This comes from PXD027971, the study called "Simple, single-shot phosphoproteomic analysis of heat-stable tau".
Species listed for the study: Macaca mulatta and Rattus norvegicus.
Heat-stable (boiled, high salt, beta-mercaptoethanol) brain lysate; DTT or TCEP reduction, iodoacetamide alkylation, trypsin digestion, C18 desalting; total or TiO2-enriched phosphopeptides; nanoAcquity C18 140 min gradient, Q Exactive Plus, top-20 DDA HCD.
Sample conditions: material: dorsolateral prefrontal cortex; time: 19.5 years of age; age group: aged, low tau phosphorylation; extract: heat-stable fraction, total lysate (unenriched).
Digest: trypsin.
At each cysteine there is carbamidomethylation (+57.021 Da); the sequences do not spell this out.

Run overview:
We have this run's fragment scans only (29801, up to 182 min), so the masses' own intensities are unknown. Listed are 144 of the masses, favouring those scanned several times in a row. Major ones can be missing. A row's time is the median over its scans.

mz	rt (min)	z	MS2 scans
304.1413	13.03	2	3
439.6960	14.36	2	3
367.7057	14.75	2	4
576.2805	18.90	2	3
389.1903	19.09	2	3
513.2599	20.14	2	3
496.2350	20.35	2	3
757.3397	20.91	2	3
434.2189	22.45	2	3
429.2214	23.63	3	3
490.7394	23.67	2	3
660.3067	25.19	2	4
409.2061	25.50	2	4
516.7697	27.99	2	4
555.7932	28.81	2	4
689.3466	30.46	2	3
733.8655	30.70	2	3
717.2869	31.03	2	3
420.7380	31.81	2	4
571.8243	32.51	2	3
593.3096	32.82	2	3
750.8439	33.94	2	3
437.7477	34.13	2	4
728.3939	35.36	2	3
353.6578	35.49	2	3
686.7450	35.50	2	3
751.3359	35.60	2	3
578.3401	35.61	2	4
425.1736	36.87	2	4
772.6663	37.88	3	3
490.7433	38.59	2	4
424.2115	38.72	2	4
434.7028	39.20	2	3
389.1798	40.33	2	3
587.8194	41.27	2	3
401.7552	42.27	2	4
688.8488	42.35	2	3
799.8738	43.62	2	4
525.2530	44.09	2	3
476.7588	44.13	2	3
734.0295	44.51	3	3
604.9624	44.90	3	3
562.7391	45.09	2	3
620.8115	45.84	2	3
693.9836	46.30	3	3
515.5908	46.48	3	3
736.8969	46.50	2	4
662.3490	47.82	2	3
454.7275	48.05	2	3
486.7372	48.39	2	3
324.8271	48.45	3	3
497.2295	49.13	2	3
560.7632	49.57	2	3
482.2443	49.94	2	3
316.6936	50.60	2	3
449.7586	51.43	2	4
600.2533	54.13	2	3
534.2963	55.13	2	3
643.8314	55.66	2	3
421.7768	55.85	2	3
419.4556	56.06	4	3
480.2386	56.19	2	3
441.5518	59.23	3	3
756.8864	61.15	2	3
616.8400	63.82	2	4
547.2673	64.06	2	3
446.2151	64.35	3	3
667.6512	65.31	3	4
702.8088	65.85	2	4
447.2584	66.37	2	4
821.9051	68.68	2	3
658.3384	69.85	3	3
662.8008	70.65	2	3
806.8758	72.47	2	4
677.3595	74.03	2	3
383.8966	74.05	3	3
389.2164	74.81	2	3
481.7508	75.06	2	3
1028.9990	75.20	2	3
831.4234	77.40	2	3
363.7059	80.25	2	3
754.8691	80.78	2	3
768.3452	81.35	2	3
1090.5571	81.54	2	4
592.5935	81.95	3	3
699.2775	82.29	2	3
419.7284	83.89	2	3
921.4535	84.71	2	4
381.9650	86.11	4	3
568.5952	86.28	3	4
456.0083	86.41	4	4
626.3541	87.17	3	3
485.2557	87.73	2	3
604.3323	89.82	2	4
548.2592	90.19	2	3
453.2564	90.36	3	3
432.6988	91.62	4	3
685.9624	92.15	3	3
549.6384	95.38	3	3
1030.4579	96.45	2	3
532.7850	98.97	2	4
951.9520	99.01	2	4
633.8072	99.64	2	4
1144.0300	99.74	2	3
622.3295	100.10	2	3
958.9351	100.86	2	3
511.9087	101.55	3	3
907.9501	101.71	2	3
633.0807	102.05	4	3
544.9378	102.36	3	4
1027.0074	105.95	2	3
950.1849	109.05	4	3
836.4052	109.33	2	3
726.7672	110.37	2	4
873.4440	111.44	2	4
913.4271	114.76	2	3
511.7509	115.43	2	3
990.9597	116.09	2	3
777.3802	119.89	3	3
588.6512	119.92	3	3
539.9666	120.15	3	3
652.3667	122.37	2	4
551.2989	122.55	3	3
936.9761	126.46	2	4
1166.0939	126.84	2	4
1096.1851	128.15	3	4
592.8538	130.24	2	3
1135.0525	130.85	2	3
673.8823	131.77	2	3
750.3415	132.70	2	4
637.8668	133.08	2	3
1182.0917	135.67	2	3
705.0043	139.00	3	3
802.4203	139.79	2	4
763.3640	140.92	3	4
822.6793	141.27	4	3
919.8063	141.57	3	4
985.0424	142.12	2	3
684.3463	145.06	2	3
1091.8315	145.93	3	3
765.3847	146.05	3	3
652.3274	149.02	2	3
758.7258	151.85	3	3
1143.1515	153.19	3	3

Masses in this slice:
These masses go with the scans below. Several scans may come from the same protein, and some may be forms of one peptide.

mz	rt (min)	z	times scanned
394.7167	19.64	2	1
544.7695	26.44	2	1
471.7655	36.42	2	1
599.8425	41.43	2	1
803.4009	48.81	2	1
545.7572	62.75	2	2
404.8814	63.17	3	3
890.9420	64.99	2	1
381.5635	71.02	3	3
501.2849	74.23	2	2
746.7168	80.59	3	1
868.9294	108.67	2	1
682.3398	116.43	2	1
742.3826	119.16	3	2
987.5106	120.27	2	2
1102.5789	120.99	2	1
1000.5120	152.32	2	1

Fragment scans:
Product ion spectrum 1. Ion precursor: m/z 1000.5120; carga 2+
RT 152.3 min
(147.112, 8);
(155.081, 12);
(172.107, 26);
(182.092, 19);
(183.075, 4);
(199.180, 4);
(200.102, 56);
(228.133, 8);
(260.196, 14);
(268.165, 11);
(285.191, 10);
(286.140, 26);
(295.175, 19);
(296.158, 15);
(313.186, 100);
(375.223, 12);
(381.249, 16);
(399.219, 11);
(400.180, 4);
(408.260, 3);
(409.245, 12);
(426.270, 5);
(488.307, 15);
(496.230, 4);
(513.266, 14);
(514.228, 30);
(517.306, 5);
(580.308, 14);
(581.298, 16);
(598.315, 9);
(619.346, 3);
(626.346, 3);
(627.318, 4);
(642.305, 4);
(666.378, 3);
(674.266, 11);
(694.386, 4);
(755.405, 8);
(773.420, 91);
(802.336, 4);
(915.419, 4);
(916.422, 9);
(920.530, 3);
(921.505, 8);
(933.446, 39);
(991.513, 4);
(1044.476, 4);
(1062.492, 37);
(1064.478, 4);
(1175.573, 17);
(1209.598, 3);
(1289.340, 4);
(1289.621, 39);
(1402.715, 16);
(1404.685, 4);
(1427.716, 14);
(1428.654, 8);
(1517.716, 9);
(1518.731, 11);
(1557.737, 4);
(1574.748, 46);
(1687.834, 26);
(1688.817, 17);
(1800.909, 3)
Fragment ions:
147.112: y1
155.081: internal PG
172.107: a2
182.092: b2-18
183.075: b2-17
200.102: b2
228.133: internal IN
260.196: y2
285.191: a3
286.140: internal IGD
295.175: b3-18
296.158: b3-17
313.186: b3
375.223: y3
399.219: internal IIGD
400.180: internal GDIN
408.260: b4-18
409.245: b4-17
426.270: b4
488.307: y4
514.228: internal PGMLD
580.308: b6-18
598.315: b6
619.346: y5
627.318: internal PGMLDL
755.405: y7-18
773.420: y7
916.422: y8-17
921.505: b9-17
933.446: y8
991.513: precursor-18^2
1044.476: y9-18
1062.492: y9
1175.573: y10
1209.598: b11-18
1289.621: y11
1517.716: y13
1518.731: y13 M+1
1574.748: y14
1687.834: y15
1800.909: y16
Putative IDs:
1) QAIIGDINIECPGMLDLK, probability 99%

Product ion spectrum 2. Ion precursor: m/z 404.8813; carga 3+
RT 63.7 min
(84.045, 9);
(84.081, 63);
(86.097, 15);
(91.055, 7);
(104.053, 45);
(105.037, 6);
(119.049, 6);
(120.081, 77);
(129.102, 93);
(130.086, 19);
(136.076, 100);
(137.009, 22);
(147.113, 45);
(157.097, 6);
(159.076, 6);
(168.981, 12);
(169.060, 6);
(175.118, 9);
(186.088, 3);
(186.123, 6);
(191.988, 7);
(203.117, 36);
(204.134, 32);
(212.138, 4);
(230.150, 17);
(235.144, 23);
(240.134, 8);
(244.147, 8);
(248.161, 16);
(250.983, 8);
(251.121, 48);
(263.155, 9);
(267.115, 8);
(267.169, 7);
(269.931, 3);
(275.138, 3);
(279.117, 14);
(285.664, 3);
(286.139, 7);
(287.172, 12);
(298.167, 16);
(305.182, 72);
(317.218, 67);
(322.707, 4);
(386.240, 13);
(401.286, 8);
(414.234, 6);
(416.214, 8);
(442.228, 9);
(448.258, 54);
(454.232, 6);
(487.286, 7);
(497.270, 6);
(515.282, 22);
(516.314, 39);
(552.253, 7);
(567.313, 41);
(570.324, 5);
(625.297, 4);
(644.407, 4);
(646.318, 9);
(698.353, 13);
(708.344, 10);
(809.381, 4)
Fragment ions:
84.045: imm. E-18
84.081: imm. K-17
104.053: imm. M
129.102: y1-18
130.086: y1-17
136.076: imm. Y
147.113: y1
212.138: b2-18
230.150: b2
248.161: y2
286.139: internal EGV
287.172: y3-18
305.182: y3
386.240: y4-18
414.234: internal KEGV
416.214: b4
487.286: a5
497.270: b5-18
515.282: b5
567.313: y5
646.318: b6
698.353: y6
809.381: b7
Putative IDs:
1) TKEGVMYVGTK, probability 99%

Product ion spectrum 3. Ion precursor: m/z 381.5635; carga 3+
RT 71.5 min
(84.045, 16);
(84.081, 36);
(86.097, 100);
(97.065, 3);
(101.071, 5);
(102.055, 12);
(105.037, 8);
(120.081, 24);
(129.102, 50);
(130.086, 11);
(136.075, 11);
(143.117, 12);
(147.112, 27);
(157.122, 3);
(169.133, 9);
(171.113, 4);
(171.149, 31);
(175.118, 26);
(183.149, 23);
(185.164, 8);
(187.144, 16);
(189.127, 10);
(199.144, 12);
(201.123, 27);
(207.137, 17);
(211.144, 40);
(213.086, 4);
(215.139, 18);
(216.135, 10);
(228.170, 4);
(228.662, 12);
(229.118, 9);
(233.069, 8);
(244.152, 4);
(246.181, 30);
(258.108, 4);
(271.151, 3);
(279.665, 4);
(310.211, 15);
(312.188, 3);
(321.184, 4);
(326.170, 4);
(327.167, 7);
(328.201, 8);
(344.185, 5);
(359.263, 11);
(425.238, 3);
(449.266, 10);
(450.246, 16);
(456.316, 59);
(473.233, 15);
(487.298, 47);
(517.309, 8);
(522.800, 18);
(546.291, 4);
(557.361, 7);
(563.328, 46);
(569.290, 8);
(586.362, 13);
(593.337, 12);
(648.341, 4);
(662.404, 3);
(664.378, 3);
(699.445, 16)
Fragment ions:
84.045: imm. E-18
84.081: imm. K-17
86.097: imm. L/I
101.071: imm. Q
102.055: imm. E
129.102: y1-18
130.086: y1-17
147.112: y1
216.135: b2
228.170: y2-18
228.662: y4^2
246.181: y2
310.211: internal PLV
312.188: internal LTP
327.167: b3-18
344.185: b6^2
359.263: y3
456.316: y4
473.233: b4
557.361: y5
569.290: b5-17
Putative IDs:
1) SKEQLTPLVK, probability 99%

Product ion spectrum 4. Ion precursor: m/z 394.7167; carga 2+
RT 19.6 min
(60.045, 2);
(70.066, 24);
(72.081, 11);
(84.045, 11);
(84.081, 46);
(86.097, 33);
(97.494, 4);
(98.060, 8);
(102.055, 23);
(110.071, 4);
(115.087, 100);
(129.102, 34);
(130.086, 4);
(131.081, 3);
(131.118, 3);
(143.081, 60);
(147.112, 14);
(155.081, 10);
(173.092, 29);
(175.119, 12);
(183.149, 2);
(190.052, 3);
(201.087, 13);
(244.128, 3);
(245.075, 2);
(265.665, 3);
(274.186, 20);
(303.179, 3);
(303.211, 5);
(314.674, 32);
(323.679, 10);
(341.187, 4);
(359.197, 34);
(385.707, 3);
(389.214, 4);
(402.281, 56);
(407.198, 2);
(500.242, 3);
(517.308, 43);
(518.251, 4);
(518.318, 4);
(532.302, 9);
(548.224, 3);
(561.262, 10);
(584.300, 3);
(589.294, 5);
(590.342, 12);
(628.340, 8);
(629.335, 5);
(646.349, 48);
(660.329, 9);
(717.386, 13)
Fragment ions:
72.081: imm. V
84.045: imm. E-18
84.081: imm. K-17
102.055: imm. E
115.087: a2
129.102: y1-18
130.086: y1-17
143.081: b2
147.112: y1
173.092: internal AE-28
201.087: internal AE
244.128: a3
245.075: internal ED
303.211: y2
314.674: y5-18^2
323.679: y5^2
359.197: y6^2
385.707: precursor-18^2
402.281: y3
500.242: internal EDVR
517.308: y4
628.340: y5-18
646.349: y5
717.386: y6
Putative IDs:
1) AAEDVRK, probability 99%

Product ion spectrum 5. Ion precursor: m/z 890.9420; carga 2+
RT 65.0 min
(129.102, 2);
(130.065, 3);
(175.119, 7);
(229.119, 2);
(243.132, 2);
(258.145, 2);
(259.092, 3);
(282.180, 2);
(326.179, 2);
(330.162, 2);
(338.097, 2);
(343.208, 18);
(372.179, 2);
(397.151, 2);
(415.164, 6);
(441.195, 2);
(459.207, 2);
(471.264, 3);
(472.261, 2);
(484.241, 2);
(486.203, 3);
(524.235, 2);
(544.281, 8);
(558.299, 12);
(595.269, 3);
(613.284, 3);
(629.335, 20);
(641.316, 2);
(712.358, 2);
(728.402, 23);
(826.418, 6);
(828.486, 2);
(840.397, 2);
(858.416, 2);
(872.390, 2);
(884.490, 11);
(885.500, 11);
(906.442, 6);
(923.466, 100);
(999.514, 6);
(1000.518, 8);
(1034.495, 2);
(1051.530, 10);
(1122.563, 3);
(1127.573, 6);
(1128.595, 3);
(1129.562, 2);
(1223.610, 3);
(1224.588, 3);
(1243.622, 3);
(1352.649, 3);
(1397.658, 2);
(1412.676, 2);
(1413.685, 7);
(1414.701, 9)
Fragment ions:
175.119: y1
243.132: internal LE
259.092: internal EE
282.180: b3-18
372.179: internal LEE
459.207: internal SLEE
544.281: y5
641.316: b6-18
712.358: b7-18
826.418: y8
858.416: b8
906.442: y9-17
923.466: y9
1051.530: y10
1122.563: y11
1223.610: y12
1352.649: y13
Putative IDs:
1) VSLEETAQPPNAPQGSR, probability 99%

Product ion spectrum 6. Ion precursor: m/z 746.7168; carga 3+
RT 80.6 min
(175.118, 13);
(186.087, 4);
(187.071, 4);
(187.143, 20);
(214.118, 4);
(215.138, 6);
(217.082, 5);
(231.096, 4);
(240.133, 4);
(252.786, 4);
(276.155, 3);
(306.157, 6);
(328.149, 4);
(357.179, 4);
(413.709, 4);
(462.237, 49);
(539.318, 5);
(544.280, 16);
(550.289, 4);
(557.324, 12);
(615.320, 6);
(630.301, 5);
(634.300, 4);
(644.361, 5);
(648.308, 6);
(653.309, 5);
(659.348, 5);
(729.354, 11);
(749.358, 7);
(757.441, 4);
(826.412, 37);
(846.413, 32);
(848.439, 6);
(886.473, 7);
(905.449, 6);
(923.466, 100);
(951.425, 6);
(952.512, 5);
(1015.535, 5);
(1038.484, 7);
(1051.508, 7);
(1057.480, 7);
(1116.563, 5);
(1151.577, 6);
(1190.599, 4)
Compared with scan 5, this peptide measures about 457.26 Da heavier. The peaks in common include scan 5's y1, y5, y8, y9 and y10.
Fragment ions:
175.118: y1
186.087: internal NA
187.143: a2
215.138: b2
231.096: internal ET
413.709: y8^2
462.237: y9^2
539.318: b5-18
544.280: y5
550.289: b10-17^2
557.324: b5
615.320: y6
644.361: b6
729.354: y7
757.441: b7
826.412: y8
886.473: b8
905.449: y9-18
923.466: y9
1015.535: b9
1051.508: y10
1116.563: b10
Putative IDs:
1) TLDKVSLEETAQPPNAPQGSR, probability 99%

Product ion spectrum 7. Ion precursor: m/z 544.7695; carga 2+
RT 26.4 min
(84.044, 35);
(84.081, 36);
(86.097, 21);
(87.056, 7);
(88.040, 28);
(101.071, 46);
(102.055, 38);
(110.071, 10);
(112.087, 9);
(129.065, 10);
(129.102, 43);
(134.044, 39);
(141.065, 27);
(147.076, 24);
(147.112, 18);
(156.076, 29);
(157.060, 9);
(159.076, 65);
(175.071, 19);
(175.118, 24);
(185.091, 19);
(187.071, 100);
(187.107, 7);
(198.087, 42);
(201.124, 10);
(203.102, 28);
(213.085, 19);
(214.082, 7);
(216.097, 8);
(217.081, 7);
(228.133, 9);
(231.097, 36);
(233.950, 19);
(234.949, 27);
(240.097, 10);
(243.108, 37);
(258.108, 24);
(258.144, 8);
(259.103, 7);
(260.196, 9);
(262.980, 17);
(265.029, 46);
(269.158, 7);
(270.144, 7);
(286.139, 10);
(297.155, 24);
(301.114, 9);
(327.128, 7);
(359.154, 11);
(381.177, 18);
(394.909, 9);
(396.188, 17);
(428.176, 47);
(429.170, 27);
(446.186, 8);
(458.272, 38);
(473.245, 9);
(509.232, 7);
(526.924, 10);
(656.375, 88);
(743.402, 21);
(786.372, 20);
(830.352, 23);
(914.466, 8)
Fragment ions:
87.056: imm. N
112.087: imm. R-17
147.076: a2
157.060: b2-18
175.071: b2
175.118: y1
214.082: b3-18
458.272: y4
656.375: y6
743.402: y7
914.466: y9
Putative IDs:
1) SSGNSPTPVSR, probability 99%

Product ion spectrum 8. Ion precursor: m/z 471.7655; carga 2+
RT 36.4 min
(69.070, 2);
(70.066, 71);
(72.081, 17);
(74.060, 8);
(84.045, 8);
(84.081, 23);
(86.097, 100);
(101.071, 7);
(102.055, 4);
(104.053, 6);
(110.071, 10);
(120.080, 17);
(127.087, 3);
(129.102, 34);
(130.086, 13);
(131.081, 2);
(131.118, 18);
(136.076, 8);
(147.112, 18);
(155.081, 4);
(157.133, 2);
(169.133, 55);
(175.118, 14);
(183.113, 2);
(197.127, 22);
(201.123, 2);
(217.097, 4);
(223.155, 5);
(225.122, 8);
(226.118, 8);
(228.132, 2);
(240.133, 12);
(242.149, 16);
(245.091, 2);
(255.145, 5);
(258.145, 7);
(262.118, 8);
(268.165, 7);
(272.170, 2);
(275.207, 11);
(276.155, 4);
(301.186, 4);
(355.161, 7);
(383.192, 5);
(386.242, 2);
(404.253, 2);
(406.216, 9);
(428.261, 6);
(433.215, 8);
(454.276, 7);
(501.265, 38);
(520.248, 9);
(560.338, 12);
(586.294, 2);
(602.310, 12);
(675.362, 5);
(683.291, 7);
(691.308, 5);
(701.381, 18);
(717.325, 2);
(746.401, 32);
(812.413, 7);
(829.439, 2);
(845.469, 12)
Fragment ions:
70.066: imm. P
72.081: imm. V
84.045: imm. E-18
84.081: imm. K-17
102.055: a1
129.102: y1-18
130.086: y1-17
147.112: y1
258.145: a3
275.207: y2
383.192: b4
386.242: y3-18
404.253: y3
560.338: y5
Putative IDs:
1) EGVPGVEKK, probability 45%
2) LQSIEPQK, probability 20%
More than one peptide fits the precursor and some of the fragments.

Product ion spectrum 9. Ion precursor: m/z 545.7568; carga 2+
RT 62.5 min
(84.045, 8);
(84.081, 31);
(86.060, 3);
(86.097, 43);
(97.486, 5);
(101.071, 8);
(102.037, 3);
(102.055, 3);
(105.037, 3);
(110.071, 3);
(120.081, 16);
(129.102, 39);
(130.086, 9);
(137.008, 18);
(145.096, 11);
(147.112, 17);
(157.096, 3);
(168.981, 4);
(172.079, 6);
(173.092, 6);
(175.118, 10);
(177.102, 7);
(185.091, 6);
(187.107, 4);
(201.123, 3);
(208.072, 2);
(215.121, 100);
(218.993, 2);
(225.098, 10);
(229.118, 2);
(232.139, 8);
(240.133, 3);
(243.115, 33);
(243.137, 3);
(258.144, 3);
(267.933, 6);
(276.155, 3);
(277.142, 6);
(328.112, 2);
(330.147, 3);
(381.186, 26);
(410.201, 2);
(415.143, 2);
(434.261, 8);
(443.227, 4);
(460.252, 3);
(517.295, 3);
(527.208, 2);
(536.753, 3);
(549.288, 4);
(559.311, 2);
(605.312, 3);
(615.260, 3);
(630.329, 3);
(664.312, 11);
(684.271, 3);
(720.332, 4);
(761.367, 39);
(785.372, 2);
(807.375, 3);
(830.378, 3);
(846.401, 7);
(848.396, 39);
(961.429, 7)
Fragment ions: no ion series assigned
Putative IDs: unidentified

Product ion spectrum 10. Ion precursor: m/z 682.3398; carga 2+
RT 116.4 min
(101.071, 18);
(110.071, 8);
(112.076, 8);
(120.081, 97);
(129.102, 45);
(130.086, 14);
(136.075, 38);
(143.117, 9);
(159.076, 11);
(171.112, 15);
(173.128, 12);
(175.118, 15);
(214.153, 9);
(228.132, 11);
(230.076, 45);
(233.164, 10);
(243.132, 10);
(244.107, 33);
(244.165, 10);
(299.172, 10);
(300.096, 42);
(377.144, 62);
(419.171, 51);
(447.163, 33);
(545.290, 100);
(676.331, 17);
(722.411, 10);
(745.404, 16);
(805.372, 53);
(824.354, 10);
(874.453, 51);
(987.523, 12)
Fragment ions:
120.081: imm. F
129.102: y1-18
130.086: y1-17
230.076: b2
243.132: internal IE
377.144: b3
545.290: y5
745.404: y7
874.453: y8
987.523: y9
Putative IDs:
1) NDFIESLPN[+0.9840]SVK, probability 85%

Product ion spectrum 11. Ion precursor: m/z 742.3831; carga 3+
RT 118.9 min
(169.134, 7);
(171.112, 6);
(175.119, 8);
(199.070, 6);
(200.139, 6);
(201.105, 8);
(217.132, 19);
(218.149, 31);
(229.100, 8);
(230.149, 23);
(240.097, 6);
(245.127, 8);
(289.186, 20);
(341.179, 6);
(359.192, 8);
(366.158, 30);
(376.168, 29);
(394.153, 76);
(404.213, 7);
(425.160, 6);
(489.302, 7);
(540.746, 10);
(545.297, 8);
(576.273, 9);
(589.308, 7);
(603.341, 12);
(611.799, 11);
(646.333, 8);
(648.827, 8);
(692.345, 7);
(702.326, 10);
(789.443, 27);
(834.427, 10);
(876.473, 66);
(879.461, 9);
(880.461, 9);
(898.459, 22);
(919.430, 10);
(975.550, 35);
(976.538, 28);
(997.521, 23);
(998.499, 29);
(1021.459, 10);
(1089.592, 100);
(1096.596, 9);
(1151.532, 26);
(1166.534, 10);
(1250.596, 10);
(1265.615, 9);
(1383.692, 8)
Fragment ions:
171.112: internal AV
200.139: y2-18
218.149: y2
230.149: b2
289.186: y3
341.179: b3-18
359.192: b3
489.302: y5
540.746: b10^2
576.273: b11^2
603.341: y6
692.345: y14^2
789.443: y8
834.427: y17^2
876.473: y9
919.430: b18^2
975.550: y10
998.499: y20^2
1151.532: b11
1250.596: b12
1383.692: y14
Putative IDs:
1) TKEQANAVSEAVVSSVNTVAAK plus a sodium ion in place of a proton (+21.982 Da), site not determined, probability 90%

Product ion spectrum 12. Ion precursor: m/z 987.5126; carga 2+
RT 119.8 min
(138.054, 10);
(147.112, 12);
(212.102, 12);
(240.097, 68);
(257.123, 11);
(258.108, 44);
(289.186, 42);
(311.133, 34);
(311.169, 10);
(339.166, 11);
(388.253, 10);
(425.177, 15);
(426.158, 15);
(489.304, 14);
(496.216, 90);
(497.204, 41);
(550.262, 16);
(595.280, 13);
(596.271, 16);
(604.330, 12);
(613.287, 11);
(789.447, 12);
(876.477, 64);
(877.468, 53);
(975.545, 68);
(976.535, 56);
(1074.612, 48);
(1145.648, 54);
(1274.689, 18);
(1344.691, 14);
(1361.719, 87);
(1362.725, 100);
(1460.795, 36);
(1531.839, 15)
Relative to scan 11, the neutral mass is about 251.12 Da lighter. Shared peaks include scan 11's y3, y5, y8, y9 and y10.
Fragment ions:
147.112: y1
240.097: b2-18
257.123: internal ANA
258.108: b2
289.186: y3
311.133: b3-18
388.253: y4
425.177: b4-18
426.158: b4-17
489.304: y5
496.216: b5-18
497.204: b5-17
595.280: b6-18
596.271: b6-17
613.287: b6
789.447: y8
876.477: y9
975.545: y10
1074.612: y11
1145.648: y12
1274.689: y13
1344.691: y14-17
1361.719: y14
1362.725: y14 M+1
1460.795: y15
1531.839: y16
Putative IDs:
1) EQANAVSEAVVSSVNTVAAK, probability 99%

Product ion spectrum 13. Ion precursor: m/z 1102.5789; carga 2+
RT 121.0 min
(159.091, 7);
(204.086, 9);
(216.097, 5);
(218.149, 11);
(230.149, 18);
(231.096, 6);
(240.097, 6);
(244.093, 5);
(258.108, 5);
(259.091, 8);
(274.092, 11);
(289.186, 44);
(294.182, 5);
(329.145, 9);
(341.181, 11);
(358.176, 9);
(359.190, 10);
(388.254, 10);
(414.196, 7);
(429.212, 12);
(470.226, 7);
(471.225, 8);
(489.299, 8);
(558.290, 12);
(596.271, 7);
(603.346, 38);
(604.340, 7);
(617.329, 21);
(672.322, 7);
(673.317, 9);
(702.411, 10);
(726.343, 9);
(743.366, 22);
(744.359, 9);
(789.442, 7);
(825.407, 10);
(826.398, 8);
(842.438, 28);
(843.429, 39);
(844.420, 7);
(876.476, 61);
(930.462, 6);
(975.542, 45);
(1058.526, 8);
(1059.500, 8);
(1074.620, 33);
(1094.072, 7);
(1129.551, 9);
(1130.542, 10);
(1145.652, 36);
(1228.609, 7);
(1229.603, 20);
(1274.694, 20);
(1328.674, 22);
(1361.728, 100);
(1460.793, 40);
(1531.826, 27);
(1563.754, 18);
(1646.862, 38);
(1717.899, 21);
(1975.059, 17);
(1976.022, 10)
Compared with scan 11, this peptide measures about 20.98 Da lighter. Recurring here: scan 11's b3, y2, y3, y5, y6, y8, y9 and y10. Moved by the same mass: that scan's b11 to 1130.542, b12 to 1229.603.
Fragment ions:
216.097: internal NT
218.149: y2
230.149: b2
240.097: internal EQ-18
258.108: internal EQ
289.186: y3
329.145: internal EQA
341.181: b3-18
359.190: b3
388.254: y4
470.226: b4-17
489.299: y5
558.290: b5
603.346: y6
673.317: b6
702.411: y7
726.343: b7-18
743.366: b15-17^2
744.359: b7
789.442: y8
825.407: b8-18
826.398: b8-17
843.429: b8
876.476: y9
930.462: b9
975.542: y10
1059.500: b10
1074.620: y11
1094.072: precursor-17^2
1130.542: b11
1145.652: y12
1229.603: b12
1274.694: y13
1328.674: b13
1361.728: y14
1460.793: y15
1531.826: y16
1646.862: y17
1717.899: y18
Putative IDs:
1) TKEQAN[+0.9840]AVSEAVVSSVNTVAAK, probability 98%

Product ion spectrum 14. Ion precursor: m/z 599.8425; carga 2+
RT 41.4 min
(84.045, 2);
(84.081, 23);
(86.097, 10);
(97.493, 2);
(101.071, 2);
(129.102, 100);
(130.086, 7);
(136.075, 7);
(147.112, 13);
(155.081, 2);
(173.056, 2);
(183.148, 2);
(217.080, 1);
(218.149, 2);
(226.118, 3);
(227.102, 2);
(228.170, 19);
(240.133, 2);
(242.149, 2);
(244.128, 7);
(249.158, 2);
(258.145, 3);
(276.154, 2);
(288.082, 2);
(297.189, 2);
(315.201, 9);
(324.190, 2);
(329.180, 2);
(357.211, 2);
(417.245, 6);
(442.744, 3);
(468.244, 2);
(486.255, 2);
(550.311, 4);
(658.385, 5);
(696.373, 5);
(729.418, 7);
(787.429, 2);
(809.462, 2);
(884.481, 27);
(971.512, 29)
Fragment ions:
84.045: imm. E-18
84.081: imm. K-17
86.097: imm. L/I
101.071: imm. Q
129.102: y1-18
130.086: y1-17
147.112: y1
218.149: y2
227.102: internal PE
228.170: b2
242.149: internal LQ
297.189: b3-18
315.201: b3
329.180: y3-17
417.245: y4
442.744: y8^2
468.244: internal PELQ
486.255: y9^2
550.311: y10^2
658.385: y6
787.429: y7
884.481: y8
971.512: y9
Putative IDs:
1) VKSPELQAQAK, probability 99%

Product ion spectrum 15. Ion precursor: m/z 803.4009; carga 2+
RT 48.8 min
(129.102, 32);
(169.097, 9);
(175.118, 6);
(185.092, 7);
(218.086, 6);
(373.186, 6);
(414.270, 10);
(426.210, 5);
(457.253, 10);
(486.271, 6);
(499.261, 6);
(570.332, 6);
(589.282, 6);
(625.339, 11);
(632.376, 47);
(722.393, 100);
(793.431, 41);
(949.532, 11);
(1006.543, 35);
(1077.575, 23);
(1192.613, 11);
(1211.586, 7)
Fragment ions:
169.097: internal AP
175.118: y1
185.092: b2
457.253: y4
625.339: y6
722.393: y7
793.431: y8
949.532: y10
1006.543: y11
1077.575: y12
1192.613: y13
Putative IDs:
1) SPTQDAGGVAPPAPQGR, probability 99%

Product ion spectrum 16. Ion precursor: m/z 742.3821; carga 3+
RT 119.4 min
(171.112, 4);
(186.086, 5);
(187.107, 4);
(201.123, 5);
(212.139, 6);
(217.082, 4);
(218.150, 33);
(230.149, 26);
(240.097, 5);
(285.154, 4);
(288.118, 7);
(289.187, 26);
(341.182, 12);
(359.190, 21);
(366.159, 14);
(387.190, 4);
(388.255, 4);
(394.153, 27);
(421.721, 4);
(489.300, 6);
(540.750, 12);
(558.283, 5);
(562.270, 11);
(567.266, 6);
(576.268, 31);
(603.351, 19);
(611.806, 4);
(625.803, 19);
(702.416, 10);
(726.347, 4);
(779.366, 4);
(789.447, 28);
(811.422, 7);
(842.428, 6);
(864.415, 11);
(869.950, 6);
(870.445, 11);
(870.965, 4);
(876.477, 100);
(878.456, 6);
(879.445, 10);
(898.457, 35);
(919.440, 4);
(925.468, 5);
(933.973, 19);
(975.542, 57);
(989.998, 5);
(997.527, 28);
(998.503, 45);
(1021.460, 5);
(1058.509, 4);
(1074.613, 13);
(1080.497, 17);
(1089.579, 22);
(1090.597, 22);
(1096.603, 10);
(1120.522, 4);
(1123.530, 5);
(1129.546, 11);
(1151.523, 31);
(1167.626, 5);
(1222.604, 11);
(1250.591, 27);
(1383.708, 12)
Same precursor as scan 11. Recurring here: scan 11's y3, y5, y6, y8, y9, y10, y14 and y20^2.
Fragment ions:
171.112: internal AV
186.086: internal AN
187.107: internal VS
201.123: y2-17
212.139: b2-18
218.150: y2
230.149: b2
285.154: internal NAV
289.187: y3
341.182: b3-18
359.190: b3
388.255: y4
421.721: b8^2
489.300: y5
540.750: b10^2
558.283: b5
567.266: b11-18^2
576.268: b11^2
603.351: y6
625.803: b12^2
702.416: y7
726.347: b7-17
789.447: y8
842.428: b8
869.950: y18^2
870.445: y18^2 M+1
876.477: y9
919.440: b18^2
925.468: y19-17^2
933.973: y19^2
975.542: y10
989.998: y20-17^2
998.503: y20^2
1074.613: y11
1080.497: b10
1123.530: a11
1151.523: b11
1222.604: a12
1250.591: b12
1383.708: y14
Putative IDs:
1) TKEQANAVSEAVVSSVNTVAAK + a sodium ion in place of a proton (+21.982 Da) (site open), probability 90%

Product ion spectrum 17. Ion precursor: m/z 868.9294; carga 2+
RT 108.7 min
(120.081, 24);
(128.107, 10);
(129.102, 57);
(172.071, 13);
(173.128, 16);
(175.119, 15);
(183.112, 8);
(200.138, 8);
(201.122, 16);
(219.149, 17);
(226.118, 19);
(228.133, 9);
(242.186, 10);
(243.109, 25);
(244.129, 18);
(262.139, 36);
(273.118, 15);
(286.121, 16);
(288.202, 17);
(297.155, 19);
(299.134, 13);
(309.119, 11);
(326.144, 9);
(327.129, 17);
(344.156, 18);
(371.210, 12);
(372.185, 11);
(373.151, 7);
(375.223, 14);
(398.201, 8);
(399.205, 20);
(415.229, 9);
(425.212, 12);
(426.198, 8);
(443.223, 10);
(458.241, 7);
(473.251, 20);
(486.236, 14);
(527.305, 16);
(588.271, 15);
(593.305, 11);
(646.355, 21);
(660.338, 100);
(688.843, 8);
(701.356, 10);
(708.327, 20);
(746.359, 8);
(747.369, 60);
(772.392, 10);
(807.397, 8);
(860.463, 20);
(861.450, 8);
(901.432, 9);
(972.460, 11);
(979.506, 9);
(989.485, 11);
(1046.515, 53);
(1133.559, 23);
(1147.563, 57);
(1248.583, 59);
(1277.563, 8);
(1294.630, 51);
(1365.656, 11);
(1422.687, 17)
Fragment ions:
120.081: imm. F
172.071: internal NG
173.128: a2
183.112: b2-18
201.122: b2
242.186: internal IK
243.109: internal NGA
244.129: y2-18
262.139: y2
273.118: internal TNG
286.121: internal PGM
297.155: b3-18
344.156: internal TNGA
372.185: b4
373.151: internal SPGM
375.223: y3
399.205: internal PGMI
415.229: a5
425.212: b5-18
426.198: b5-17
443.223: b5
660.338: y6
747.369: y7
989.485: y9
1046.515: y10
1147.563: y11
1294.630: y12
1365.656: y13
1422.687: y14
Putative IDs:
1) VTNGAFTGEISPGMIKD, probability 99%

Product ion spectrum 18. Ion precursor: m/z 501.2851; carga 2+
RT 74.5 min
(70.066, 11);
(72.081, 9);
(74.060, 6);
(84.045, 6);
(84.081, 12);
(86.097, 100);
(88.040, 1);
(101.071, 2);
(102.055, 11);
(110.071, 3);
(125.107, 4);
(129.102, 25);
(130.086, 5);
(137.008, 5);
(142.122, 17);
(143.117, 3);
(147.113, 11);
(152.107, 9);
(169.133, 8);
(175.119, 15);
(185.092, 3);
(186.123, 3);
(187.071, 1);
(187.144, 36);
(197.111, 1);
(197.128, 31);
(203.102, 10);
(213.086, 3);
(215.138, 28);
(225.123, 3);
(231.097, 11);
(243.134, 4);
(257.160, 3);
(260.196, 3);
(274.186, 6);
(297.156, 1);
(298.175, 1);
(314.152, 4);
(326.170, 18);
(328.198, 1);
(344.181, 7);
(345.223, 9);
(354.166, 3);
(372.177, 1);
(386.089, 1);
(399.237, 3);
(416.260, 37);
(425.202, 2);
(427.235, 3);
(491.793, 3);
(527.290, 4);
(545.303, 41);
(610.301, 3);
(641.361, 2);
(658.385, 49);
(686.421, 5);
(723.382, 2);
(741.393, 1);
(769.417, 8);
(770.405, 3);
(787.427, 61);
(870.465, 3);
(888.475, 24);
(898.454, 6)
Fragment ions:
72.081: imm. V
74.060: imm. T
84.045: imm. E-18
86.097: imm. L/I
102.055: imm. E
175.119: y1
187.144: a2
197.128: b2-18
203.102: internal TE-28
213.086: internal TE-18
215.138: b2
225.123: internal EL-18
231.097: internal TE
243.134: internal EL
257.160: y2-17
274.186: y2
326.170: b3-18
328.198: y3-17
344.181: b3
345.223: y3
354.166: internal ELE-18
372.177: internal ELE
399.237: y4-17
416.260: y4
527.290: y5-18
545.303: y5
641.361: y6-17
658.385: y6
769.417: y7-18
770.405: y7-17
787.427: y7
870.465: y8-18
888.475: y8
Putative IDs:
1) LTELEAAVR, probability 99%

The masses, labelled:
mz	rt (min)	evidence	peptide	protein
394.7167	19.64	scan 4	AAEDVRK	ACBD7
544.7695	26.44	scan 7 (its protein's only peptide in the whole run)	SSGNSPTPVSR	BAG4 (rests on one peptide)
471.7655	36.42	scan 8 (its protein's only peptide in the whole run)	EGVPGVEKK (only a guess)	Ap3d1, if the peptide is right (rests on one peptide)
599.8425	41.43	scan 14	VKSPELQAQAK	APOA2
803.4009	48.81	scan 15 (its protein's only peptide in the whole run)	SPTQDAGGVAPPAPQGR	Inositol 1,4,5-triphosphate receptor associated 1 (G7NDX4) (rests on one peptide)
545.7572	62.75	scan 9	no label	-
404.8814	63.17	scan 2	TKEGVMYVGTK	Gamma-synuclein (A0A8J8XDQ0)
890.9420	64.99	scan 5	VSLEETAQPPNAPQGSR	PYM1
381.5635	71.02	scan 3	SKEQLTPLVK	APOA2
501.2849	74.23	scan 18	LTELEAAVR	DCTN2
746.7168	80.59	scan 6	TLDKVSLEETAQPPNAPQGSR	PYM1
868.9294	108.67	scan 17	VTNGAFTGEISPGMIKD	TPI1
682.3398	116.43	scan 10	NDFIESLPN[+0.9840]SVK	NAP1L5
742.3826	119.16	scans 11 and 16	TKEQANAVSEAVVSSVNTVAAK plus a sodium ion in place of a proton (+21.982 Da), site not determined	Gamma-synuclein (A0A8J8XDQ0)
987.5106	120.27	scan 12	EQANAVSEAVVSSVNTVAAK	Gamma-synuclein (A0A8J8XDQ0)
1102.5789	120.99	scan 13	TKEQAN[+0.9840]AVSEAVVSSVNTVAAK	Gamma-synuclein (A0A8J8XDQ0)
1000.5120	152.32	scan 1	QAIIGDINIECPGMLDLK	ACBD7

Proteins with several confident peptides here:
- Scans 1 and 4: 2 peptides of Acyl-CoA-binding domain-containing protein 7 (ACBD7, A0A1D5QHH2). These scans cover residues 10-16 and 35-52 of its 88 residues.
- Scans 2, 11, 12, 13 and 16: 3 peptides of Gamma-synuclein (EGK_19662, A0A8J8XDQ0). These scans cover residues 33-43 and 59-80 of its 127 residues.
- Scans 3 and 14: 2 peptides of Apolipoprotein A-II (APOA2, P02653). These scans cover residues 29-39 and 45-54 of its 77 residues.
- Scans 5 and 6: 2 peptides of PYM homolog 1, exon junction complex associated factor (PYM1, F7GQZ0). These scans cover residues 111-131 of its 203 residues.